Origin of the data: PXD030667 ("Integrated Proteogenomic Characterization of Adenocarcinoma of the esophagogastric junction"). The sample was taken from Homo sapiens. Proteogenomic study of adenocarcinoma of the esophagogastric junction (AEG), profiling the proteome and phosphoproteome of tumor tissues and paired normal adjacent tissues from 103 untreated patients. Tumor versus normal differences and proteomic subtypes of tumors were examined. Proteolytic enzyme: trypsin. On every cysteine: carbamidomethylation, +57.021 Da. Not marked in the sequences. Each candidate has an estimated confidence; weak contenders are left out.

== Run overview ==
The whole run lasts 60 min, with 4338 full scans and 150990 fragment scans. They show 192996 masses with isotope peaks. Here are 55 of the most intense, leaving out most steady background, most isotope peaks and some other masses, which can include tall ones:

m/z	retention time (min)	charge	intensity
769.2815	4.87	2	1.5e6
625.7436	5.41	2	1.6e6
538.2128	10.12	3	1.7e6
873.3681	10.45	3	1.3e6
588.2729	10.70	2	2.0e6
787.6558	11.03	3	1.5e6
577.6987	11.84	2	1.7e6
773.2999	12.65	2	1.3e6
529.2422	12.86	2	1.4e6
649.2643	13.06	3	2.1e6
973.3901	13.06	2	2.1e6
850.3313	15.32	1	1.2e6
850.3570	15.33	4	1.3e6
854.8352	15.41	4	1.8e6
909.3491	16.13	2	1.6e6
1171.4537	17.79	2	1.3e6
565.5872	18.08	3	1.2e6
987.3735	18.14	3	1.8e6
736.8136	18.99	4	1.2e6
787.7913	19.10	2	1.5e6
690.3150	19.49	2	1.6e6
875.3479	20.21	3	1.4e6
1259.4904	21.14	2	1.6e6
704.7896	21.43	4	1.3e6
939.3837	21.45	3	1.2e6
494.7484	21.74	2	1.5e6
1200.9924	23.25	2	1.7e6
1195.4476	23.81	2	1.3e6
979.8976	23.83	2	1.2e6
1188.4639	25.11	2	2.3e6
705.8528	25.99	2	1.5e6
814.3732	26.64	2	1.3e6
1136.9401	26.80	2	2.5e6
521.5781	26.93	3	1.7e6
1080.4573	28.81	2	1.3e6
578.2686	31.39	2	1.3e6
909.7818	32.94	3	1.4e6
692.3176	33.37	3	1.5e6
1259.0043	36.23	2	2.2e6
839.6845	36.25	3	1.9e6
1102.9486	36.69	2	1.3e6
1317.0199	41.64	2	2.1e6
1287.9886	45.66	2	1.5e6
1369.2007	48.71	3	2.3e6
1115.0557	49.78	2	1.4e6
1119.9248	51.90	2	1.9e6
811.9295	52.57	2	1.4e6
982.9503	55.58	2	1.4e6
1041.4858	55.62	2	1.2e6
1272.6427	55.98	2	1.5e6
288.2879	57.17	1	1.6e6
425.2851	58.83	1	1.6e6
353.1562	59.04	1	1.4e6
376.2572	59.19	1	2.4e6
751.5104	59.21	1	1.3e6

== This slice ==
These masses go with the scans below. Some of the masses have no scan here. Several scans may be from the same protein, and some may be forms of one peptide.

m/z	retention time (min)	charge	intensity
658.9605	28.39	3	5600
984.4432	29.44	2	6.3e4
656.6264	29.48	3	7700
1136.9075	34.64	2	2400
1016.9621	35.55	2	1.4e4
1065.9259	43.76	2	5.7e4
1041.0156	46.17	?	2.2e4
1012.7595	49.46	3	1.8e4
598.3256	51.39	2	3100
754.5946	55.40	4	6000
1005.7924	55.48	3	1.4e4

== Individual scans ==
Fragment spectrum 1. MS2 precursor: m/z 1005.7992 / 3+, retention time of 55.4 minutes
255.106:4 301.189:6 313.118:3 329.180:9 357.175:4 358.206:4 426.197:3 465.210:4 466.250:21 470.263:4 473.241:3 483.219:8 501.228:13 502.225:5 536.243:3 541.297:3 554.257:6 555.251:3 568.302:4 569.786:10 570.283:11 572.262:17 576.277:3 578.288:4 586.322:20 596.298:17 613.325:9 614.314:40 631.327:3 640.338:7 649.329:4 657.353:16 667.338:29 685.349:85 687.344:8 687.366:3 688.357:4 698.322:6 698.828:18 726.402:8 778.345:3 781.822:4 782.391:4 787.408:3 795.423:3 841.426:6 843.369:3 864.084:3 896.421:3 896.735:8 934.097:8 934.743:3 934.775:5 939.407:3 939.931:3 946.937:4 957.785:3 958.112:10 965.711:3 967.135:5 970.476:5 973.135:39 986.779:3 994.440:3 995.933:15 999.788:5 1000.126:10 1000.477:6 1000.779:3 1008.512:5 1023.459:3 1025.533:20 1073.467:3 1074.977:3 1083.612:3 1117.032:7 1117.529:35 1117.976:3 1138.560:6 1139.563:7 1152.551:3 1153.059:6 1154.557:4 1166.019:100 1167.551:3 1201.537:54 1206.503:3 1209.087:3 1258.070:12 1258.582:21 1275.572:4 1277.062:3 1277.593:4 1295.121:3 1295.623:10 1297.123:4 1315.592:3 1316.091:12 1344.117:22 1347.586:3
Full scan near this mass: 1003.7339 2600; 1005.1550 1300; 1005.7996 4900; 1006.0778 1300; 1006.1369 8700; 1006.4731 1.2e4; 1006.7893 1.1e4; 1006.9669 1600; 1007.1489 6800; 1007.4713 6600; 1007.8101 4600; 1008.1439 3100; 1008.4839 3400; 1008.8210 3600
Peak labels: 329.18 b4, 357.18 internal-ALGD, 466.25 y4, 473.24 internal-DLFP, 483.22 b6-H2O, 501.23 b6, 569.79 y10++, 570.28 y10++ 13C, 596.30 b7-H2O, 613.33 y5, 614.31 b7, 657.35 a8, 667.34 b8-H2O, 685.35 b8, 698.32 y12++, 726.40 y6, 781.82 y13++, 782.39 b9, 841.43 y7, 934.10 y25+++, 939.41 b18++, 946.94 y17-H3PO4++, 970.48 y8, 973.14 p-H3PO4+++, 995.93 y17++, 999.79 p-H2O+++, 1000.13 p-NH3+++, 1008.51 b11-NH3, 1023.46 b20++, 1025.53 b11, 1117.03 y20-H3PO4++, 1138.56 y10, 1139.56 y10 13C, 1152.55 y21-H3PO4++, 1153.06 b23-H3PO4++, 1166.02 y20++, 1201.54 y21++, 1209.09 y22-H3PO4++, 1258.07 y22++, 1258.58 y22++ 13C, 1275.57 b24++, 1295.12 y24-H3PO4++, 1295.62 y24-H3PO4++ 13C, 1315.59 y23++, 1344.12 y24++
Suggested sequence: GSALGDLAPSRPPSFS[Phospho]PCPAEDLFPGHR, 95%; alternatively GSALGDLAPSRPPS[Phospho]FSPCPAEDLFPGHR, 5%
Same sequence; the site is what is uncertain.

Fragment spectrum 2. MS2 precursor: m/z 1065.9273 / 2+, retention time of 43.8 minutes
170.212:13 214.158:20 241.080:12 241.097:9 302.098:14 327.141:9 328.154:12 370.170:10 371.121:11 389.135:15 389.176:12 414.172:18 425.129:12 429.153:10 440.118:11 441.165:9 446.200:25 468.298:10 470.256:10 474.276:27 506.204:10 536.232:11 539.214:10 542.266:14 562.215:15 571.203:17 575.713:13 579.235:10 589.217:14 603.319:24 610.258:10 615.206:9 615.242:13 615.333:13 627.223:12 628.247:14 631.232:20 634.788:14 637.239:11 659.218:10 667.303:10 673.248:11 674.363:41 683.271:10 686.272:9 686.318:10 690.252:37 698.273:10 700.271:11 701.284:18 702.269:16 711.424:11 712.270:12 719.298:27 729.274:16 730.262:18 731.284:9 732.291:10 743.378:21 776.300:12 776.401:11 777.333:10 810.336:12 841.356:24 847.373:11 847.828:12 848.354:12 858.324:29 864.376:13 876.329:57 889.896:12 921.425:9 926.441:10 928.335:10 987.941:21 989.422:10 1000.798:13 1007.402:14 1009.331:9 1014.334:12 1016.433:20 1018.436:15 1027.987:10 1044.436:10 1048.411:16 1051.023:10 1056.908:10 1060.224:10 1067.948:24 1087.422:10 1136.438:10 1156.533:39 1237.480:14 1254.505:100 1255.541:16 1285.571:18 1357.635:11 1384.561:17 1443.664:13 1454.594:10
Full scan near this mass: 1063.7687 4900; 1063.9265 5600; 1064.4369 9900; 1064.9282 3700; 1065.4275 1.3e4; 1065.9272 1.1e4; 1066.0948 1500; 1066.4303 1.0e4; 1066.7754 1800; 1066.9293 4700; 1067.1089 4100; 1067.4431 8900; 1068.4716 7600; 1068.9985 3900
Peak labels: -
Suggested sequence: unassigned

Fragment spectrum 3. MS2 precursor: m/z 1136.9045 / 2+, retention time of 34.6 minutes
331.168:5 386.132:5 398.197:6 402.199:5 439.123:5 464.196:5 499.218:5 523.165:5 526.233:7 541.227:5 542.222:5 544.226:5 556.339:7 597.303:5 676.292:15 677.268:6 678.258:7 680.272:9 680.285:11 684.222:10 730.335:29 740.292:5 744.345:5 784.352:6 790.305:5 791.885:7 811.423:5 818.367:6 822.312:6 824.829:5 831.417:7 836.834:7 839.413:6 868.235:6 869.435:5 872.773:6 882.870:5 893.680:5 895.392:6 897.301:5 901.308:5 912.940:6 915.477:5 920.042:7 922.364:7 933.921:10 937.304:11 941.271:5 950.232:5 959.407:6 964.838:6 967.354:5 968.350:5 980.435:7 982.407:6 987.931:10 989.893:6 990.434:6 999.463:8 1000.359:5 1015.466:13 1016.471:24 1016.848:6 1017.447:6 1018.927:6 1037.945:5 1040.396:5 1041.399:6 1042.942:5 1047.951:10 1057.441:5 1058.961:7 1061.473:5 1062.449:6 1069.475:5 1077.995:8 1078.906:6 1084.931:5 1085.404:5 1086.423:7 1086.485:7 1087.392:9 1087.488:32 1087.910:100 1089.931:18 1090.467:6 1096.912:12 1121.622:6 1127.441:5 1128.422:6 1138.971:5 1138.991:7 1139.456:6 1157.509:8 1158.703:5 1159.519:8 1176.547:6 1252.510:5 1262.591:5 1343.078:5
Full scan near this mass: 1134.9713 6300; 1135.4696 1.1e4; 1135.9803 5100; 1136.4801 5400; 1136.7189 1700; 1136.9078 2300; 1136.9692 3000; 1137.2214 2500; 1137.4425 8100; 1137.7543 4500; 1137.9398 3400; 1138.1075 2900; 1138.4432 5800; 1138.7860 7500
Peak labels: -
Suggested sequence: no reliable match

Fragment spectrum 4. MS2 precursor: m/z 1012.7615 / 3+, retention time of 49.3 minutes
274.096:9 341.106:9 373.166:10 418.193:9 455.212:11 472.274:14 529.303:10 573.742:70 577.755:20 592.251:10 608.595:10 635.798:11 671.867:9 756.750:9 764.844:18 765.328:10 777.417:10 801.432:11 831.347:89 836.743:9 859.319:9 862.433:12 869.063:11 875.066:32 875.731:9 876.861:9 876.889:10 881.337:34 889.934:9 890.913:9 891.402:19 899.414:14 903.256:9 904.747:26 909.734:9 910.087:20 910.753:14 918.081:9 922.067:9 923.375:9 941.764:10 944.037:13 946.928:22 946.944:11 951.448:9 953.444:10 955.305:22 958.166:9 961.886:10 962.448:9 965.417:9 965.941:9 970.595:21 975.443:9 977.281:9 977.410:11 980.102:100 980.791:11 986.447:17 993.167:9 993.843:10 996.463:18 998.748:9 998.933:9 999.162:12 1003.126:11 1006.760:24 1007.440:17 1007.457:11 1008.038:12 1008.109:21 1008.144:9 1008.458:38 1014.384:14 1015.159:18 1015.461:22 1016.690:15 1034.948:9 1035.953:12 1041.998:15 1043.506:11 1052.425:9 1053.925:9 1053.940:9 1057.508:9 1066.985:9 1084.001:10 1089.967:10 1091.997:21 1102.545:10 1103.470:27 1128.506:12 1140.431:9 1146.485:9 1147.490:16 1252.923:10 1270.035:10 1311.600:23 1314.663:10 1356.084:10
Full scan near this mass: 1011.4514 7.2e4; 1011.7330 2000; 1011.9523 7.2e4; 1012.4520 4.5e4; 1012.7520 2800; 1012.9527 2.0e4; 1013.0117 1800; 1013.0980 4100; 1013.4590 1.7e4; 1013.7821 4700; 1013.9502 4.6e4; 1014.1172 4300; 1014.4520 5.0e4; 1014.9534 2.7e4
Peak labels: 373.17 b3, 577.76 y10++, 831.35 y7, 955.31 b9, 980.10 p-H3PO4+++, 1006.76 p-H2O+++, 1053.94 b19++, 1103.47 b20++
Suggested sequence: KEDGS[Phospho]ADGDPVQIDFIDSHVPGEDEER, 60%

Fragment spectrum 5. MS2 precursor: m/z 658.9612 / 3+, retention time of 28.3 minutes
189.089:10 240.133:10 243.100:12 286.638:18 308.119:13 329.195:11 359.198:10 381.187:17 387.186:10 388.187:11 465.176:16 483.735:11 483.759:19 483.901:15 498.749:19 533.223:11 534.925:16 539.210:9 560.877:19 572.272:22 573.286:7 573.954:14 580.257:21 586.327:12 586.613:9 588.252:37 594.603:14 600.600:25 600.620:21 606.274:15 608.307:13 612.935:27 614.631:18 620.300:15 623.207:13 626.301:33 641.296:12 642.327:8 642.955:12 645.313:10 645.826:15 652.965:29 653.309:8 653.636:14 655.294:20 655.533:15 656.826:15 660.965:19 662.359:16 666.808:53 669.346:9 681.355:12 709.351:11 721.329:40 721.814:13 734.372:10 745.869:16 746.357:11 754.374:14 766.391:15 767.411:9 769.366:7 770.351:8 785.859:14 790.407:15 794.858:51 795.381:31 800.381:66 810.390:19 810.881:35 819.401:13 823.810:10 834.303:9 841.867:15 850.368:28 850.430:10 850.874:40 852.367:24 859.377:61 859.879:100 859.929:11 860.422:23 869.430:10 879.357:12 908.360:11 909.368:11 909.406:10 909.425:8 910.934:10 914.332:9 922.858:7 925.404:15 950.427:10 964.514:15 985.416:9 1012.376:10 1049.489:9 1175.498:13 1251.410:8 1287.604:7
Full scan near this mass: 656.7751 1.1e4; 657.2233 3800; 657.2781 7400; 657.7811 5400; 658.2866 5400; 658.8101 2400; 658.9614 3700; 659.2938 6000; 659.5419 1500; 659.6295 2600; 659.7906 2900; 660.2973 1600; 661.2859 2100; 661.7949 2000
Peak labels: 240.13 b3-H2O, 286.64 y6++, 387.19 b4, 572.27 y6, 588.25 y11++, 606.27 y16+++, 626.30 p-H3PO4+++, 641.30 y7-H3PO4, 652.97 p-H2O+++, 653.31 b12-H3PO4++, 681.36 y13-H3PO4++, 721.33 y13-H2O++, 721.81 y13-NH3++, 745.87 y14-H3PO4++, 754.37 y8-H3PO4, 770.35 b14-H2O++, 785.86 y14-H2O++, 794.86 y14++, 800.38 b7, 810.39 y15-H3PO4++, 850.37 y15-H2O++, 850.87 y15-NH3++, 852.37 y8, 859.38 y15++, 859.88 y15++ 13C, 859.93 y16-H3PO4++, 950.43 y17-H2O++, 1175.50 y11
Suggested sequence: GTVEEQRPPELS[Phospho]PGAGDR, 90%

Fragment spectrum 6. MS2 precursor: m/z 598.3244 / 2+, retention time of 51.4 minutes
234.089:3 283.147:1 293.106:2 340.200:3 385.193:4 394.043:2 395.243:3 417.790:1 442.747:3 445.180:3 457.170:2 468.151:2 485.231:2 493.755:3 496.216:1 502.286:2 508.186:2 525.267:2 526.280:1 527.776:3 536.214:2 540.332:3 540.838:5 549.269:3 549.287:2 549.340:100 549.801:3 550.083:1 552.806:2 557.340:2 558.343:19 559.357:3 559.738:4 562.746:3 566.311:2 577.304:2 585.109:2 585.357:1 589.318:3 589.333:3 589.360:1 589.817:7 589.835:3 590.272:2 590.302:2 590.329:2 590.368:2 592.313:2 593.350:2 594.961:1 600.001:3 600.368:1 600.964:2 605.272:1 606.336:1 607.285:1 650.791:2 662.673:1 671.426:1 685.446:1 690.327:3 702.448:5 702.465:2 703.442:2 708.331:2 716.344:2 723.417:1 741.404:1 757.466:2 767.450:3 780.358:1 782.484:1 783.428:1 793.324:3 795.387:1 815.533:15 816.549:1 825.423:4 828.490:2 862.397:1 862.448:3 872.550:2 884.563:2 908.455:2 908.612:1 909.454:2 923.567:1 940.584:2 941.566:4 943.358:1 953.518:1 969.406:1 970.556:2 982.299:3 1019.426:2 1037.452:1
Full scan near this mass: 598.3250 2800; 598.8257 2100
Peak labels: 283.15 b3-H3PO4, 549.34 p-H3PO4++, 589.33 p-H2O++, 589.36 y5, 589.82 p-NH3++, 589.84 p-H2O++ 13C, 590.27 b5-NH3, 607.29 b5, 690.33 b6-H2O, 702.45 y6, 708.33 b6, 795.39 b7, 815.53 y7, 884.56 y8-H3PO4, 908.46 b8, 923.57 b9-H3PO4, 941.57 y9-H3PO4
Suggested sequence: RGS[Phospho]LITSLLR, 99%

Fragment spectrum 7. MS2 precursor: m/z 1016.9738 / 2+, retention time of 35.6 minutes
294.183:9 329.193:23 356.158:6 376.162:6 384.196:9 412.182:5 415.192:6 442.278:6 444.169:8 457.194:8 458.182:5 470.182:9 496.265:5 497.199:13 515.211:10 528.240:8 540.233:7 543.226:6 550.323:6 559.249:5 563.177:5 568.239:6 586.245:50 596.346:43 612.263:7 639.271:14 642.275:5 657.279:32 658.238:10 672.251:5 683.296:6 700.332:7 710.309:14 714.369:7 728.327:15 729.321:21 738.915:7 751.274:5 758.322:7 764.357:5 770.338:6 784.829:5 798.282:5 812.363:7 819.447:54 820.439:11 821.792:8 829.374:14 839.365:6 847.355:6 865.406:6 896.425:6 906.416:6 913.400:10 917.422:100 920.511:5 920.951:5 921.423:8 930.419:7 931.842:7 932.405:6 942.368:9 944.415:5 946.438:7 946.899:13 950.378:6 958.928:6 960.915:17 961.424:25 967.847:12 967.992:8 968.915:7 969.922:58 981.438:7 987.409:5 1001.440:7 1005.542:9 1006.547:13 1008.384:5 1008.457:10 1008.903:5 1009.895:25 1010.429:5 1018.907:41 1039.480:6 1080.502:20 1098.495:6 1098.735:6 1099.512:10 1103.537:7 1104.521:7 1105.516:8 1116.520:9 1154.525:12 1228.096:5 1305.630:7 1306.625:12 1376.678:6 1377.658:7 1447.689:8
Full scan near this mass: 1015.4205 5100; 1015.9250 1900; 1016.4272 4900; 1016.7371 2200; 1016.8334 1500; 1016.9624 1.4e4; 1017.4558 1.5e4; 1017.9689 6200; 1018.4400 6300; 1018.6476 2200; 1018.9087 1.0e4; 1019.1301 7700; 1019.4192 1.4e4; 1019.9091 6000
Peak labels: 329.19 y3, 442.28 y4, 497.20 b6-H2O, 515.21 b6, 568.24 b7-H2O, 586.25 b7, 596.35 y6, 639.27 b8-H2O, 657.28 b8, 700.33 a9, 710.31 b9-H2O, 728.33 b9, 819.45 y9-H3PO4, 829.37 b10, 917.42 y9, 930.42 b11, 967.99 p-H3PO4++, 981.44 y21++, 1005.54 y11-H3PO4, 1008.46 p-NH3++, 1098.50 b13-H2O, 1103.54 y11, 1116.52 b13, 1305.63 y13, 1376.68 y14, 1447.69 y15
Suggested sequence: AAGGEEAAATTSVPGS[Phospho]PGLPGR, 99%

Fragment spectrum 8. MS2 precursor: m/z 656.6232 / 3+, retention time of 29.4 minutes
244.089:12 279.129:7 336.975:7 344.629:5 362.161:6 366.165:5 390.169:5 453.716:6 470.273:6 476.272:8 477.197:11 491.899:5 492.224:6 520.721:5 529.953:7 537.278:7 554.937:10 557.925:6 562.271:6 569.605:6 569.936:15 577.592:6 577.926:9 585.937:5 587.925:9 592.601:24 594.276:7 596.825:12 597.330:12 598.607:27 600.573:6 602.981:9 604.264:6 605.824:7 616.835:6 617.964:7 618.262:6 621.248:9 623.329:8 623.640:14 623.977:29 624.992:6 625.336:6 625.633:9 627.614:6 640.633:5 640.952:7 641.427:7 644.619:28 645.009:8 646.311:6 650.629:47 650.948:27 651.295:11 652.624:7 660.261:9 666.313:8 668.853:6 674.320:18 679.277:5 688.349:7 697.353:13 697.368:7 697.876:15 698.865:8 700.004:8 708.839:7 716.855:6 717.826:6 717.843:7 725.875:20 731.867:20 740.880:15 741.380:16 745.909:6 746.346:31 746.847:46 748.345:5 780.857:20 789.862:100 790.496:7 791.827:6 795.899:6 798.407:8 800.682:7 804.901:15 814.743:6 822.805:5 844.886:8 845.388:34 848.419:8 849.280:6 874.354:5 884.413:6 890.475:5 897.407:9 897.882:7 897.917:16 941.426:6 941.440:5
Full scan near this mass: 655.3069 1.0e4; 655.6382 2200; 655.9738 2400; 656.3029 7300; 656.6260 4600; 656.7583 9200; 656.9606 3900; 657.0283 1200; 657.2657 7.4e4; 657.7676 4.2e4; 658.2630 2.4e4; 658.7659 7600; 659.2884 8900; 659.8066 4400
Peak labels: 244.09 b3-H2O, 390.17 b4, 470.27 y8++, 477.20 b5, 596.83 y11-H3PO4++, 597.33 y11-H3PO4++ 13C, 598.61 y17+++, 621.25 b7, 623.98 p-H3PO4+++, 625.34 y12-H3PO4++, 650.63 p-H2O+++, 650.95 p-NH3+++, 660.26 b8-H2O, 668.85 y13-H3PO4++, 674.32 y12++, 697.37 y14-H3PO4++, 708.84 y13-H2O++, 717.84 y13++, 740.88 y15-H3PO4++, 741.38 y15-H3PO4++ 13C, 746.35 y14++, 746.85 y14++ 13C, 780.86 y15-H2O++, 789.86 y15++, 804.90 y16-H3PO4++, 844.89 y16-H2O++, 845.39 y16-NH3++, 848.42 y17-H3PO4++, 897.41 y17++, 897.92 y17++ 13C
Suggested sequence: SSSQSGSGPSS[Phospho]PDSVLRPR, 70%; alternatively SSSQSGSGPS[Phospho]SPDSVLRPR, 20%
Same sequence; the site is what is uncertain.

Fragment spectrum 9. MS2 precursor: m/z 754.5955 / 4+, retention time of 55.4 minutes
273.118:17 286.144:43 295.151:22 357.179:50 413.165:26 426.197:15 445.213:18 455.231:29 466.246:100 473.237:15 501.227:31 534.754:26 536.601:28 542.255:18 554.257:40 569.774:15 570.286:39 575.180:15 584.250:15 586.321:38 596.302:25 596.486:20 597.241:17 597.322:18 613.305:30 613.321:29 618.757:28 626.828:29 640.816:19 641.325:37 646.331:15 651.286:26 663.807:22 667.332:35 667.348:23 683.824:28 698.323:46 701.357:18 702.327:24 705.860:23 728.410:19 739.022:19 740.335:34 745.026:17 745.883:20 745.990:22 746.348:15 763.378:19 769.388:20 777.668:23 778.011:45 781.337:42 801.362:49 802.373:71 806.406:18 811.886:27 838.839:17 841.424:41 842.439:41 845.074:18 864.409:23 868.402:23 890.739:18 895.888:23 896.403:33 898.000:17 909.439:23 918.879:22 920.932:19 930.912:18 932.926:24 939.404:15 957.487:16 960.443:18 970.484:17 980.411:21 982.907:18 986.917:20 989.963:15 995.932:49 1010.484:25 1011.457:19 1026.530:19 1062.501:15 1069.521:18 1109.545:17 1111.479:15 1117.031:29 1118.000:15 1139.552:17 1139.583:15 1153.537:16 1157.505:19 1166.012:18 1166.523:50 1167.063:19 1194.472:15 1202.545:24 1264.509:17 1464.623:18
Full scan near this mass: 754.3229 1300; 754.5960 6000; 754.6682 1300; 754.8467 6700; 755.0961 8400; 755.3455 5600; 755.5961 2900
The same neutral mass as scan 1, in a different charge state and at about the same time. Shared peaks include scan 1's y4, y5, y7, y8, y10++, y12++, y17++ and y20++.
Peak labels: 295.15 y2-NH3, 413.17 internal-PAED, 466.25 y4, 473.24 internal-DLFP, 501.23 b6, 569.77 y10++, 596.30 b7-H2O, 613.32 y5, 667.35 b8-H2O, 698.32 y12++, 777.67 y20+++, 801.36 y21+++, 802.37 b16-NH3++, 841.42 y7, 896.40 y24+++, 930.91 b18-NH3++, 939.40 b18++, 970.48 y8, 986.92 y17-H2O++, 995.93 y17++, 1117.03 y20-H3PO4++, 1157.51 y20-NH3++, 1166.01 y20++
Suggested sequence: GSALGDLAPSRPPSFS[Phospho]PCPAEDLFPGHR, 60%; alternatively GSALGDLAPSRPPS[Phospho]FSPCPAEDLFPGHR, 25%
Same sequence; the site is what is uncertain.

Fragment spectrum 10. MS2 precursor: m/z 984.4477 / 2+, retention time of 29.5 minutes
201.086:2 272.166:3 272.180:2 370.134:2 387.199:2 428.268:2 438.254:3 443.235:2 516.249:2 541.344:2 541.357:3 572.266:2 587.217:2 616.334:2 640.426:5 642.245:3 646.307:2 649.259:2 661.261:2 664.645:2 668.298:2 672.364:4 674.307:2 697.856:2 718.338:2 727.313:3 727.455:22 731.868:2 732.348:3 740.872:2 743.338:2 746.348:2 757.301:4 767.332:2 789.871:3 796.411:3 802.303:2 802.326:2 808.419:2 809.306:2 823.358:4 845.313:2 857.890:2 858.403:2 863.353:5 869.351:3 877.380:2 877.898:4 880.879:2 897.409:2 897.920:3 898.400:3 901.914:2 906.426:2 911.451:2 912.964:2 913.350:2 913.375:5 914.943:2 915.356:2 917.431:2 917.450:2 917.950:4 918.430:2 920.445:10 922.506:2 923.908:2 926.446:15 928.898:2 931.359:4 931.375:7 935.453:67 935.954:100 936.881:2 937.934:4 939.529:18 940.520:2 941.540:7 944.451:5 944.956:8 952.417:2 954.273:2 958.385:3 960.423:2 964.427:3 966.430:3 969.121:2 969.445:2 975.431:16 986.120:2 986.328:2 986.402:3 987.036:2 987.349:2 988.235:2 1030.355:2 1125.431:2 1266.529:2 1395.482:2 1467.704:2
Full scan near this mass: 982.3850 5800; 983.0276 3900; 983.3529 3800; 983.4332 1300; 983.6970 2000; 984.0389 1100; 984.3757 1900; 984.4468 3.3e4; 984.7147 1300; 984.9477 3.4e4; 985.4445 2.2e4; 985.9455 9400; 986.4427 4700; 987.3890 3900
Peak labels: 428.27 y3, 541.36 y4, 640.43 y5, 727.46 y6, 740.87 y15-H3PO4++, 746.35 y14++, 757.30 b9-H2O, 789.87 y15++, 845.31 b10-NH3, 897.41 y17++, 922.51 y8-NH3, 931.38 b11-H3PO4, 935.45 p-H3PO4++, 935.95 p-H3PO4++ 13C, 939.53 y8, 975.43 p-H2O++
Suggested sequence: SSSQSGSGPSS[Phospho]PDSVLRPR, 75%; alternatively SSSQSGSGPS[Phospho]SPDSVLRPR, 5%
Same sequence; the site is what is uncertain.

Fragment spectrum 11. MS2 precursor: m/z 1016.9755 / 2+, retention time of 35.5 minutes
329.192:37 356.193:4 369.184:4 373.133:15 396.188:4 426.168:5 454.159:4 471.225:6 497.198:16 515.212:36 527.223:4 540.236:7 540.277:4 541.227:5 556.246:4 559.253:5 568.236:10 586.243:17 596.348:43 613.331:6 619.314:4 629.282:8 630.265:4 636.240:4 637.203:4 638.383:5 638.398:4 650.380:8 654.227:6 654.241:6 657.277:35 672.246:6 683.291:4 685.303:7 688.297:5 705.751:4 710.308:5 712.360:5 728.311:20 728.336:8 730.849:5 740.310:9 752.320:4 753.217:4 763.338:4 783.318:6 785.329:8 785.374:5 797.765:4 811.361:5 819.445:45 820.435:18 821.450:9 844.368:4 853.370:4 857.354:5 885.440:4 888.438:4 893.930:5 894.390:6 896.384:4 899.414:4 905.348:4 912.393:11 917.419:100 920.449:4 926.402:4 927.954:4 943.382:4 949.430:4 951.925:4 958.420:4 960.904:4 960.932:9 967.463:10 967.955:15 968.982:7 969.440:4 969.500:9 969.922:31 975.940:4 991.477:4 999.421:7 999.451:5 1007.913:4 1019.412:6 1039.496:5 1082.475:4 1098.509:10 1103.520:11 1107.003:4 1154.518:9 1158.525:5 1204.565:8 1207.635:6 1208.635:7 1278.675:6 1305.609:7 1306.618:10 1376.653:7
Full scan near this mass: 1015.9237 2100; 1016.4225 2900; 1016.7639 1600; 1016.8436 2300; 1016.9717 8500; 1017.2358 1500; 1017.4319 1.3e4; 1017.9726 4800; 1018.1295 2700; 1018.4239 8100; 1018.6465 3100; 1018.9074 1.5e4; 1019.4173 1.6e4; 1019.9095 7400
Same precursor as scan 7 and at about the same time. Recurring here: scan 7's b8, b9, y3, y6, y9, y11, y13 and y14.
Peak labels: 329.19 y3, 373.13 internal-GGEE, 497.20 b6-H2O, 515.21 b6, 568.24 b7-H2O, 586.24 b7, 596.35 y6, 629.28 a8, 657.28 b8, 710.31 b9-H2O, 728.31 b9, 763.34 y7, 811.36 b10-H2O, 819.45 y9-H3PO4, 899.41 y9-H2O, 912.39 b11-H2O, 917.42 y9, 999.42 b12-H2O, 999.45 y10-NH3, 1098.51 b13-H2O, 1103.52 y11, 1204.57 y12, 1207.64 y13-H3PO4, 1208.64 y13-H3PO4 13C, 1278.68 y14-H3PO4, 1305.61 y13, 1306.62 y13 13C, 1376.65 y14
Suggested sequence: AAGGEEAAATTSVPGS[Phospho]PGLPGR, 90%

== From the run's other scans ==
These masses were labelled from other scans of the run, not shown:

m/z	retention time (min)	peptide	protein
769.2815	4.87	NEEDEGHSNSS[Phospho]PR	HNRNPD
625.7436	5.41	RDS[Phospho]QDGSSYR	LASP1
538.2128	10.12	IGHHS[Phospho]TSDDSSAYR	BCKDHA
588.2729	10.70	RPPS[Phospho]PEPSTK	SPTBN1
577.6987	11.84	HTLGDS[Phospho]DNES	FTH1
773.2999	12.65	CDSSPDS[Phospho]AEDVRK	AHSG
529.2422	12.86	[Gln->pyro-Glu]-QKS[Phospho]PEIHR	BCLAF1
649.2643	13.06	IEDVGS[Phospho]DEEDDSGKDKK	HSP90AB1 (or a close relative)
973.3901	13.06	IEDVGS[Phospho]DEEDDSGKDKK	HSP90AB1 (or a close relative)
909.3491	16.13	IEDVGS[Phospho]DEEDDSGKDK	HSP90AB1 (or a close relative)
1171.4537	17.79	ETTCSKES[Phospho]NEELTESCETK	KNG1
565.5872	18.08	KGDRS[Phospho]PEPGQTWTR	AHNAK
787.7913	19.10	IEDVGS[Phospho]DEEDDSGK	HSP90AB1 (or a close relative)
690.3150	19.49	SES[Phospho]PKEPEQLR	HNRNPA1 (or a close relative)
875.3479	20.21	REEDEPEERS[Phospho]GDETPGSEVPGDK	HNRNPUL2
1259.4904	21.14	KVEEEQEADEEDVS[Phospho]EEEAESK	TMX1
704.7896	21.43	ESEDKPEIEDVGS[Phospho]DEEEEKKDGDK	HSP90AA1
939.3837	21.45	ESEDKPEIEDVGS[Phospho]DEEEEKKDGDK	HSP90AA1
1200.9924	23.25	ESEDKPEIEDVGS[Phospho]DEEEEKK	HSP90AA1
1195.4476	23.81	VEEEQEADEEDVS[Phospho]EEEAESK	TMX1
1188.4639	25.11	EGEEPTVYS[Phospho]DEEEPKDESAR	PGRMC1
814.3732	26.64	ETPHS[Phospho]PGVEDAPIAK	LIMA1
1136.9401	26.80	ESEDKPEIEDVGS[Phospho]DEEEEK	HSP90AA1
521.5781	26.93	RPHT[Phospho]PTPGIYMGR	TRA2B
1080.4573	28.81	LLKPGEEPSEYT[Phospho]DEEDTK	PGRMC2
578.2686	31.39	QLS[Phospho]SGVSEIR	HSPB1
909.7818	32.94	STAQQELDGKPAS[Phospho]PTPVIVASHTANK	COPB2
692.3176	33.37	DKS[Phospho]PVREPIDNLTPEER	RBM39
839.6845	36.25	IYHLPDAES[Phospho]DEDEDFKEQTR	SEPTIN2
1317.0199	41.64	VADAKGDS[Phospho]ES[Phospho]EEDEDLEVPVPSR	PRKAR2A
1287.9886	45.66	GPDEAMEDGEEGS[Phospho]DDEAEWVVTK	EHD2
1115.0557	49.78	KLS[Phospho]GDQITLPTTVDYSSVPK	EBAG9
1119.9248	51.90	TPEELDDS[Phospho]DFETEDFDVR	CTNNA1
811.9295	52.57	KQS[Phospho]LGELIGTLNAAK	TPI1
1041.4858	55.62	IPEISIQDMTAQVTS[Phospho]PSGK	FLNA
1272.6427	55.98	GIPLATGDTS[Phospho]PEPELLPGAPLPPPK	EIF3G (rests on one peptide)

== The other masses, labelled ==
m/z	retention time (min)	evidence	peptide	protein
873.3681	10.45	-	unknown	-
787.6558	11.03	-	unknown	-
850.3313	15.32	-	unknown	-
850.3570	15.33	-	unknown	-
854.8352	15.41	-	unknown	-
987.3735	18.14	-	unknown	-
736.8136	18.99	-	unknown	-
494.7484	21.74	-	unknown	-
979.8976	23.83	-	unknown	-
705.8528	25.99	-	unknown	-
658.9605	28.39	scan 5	GTVEEQRPPELS[Phospho]PGAGDR	LRCH4
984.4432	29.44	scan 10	SSSQSGSGPSS[Phospho]PDSVLRPR (site uncertain)	LRCH4
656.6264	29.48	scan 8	SSSQSGSGPSS[Phospho]PDSVLRPR (site uncertain)	LRCH4
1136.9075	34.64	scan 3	unknown	-
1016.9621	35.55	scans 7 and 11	AAGGEEAAATTSVPGS[Phospho]PGLPGR	LRCH4
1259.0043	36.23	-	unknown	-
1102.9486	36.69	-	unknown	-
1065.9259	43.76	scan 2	unknown	-
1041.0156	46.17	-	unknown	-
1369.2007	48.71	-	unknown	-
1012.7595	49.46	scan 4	KEDGS[Phospho]ADGDPVQIDFIDSHVPGEDEER (uncertain)	LRCH4, if the peptide is right
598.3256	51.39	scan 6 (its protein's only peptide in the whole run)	RGS[Phospho]LITSLLR	TP53I3 (rests on one peptide)
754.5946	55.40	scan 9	GSALGDLAPSRPPSFS[Phospho]PCPAEDLFPGHR (site uncertain)	LRCH4
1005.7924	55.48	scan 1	GSALGDLAPSRPPSFS[Phospho]PCPAEDLFPGHR (site uncertain)	LRCH4
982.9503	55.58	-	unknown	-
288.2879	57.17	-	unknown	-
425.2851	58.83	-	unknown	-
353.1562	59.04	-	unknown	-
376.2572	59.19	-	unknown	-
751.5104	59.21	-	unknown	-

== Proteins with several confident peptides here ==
- Scans 1, 5, 7, 8, 9, 10 and 11: 4 peptides of Leucine-rich repeat and calponin homology domain-containing protein 4 (LRCH4, O75427). These scans cover residues 10-31, 266-293, 369-386 and 511-529 of its 683 residues. Scan 4 may belong here too.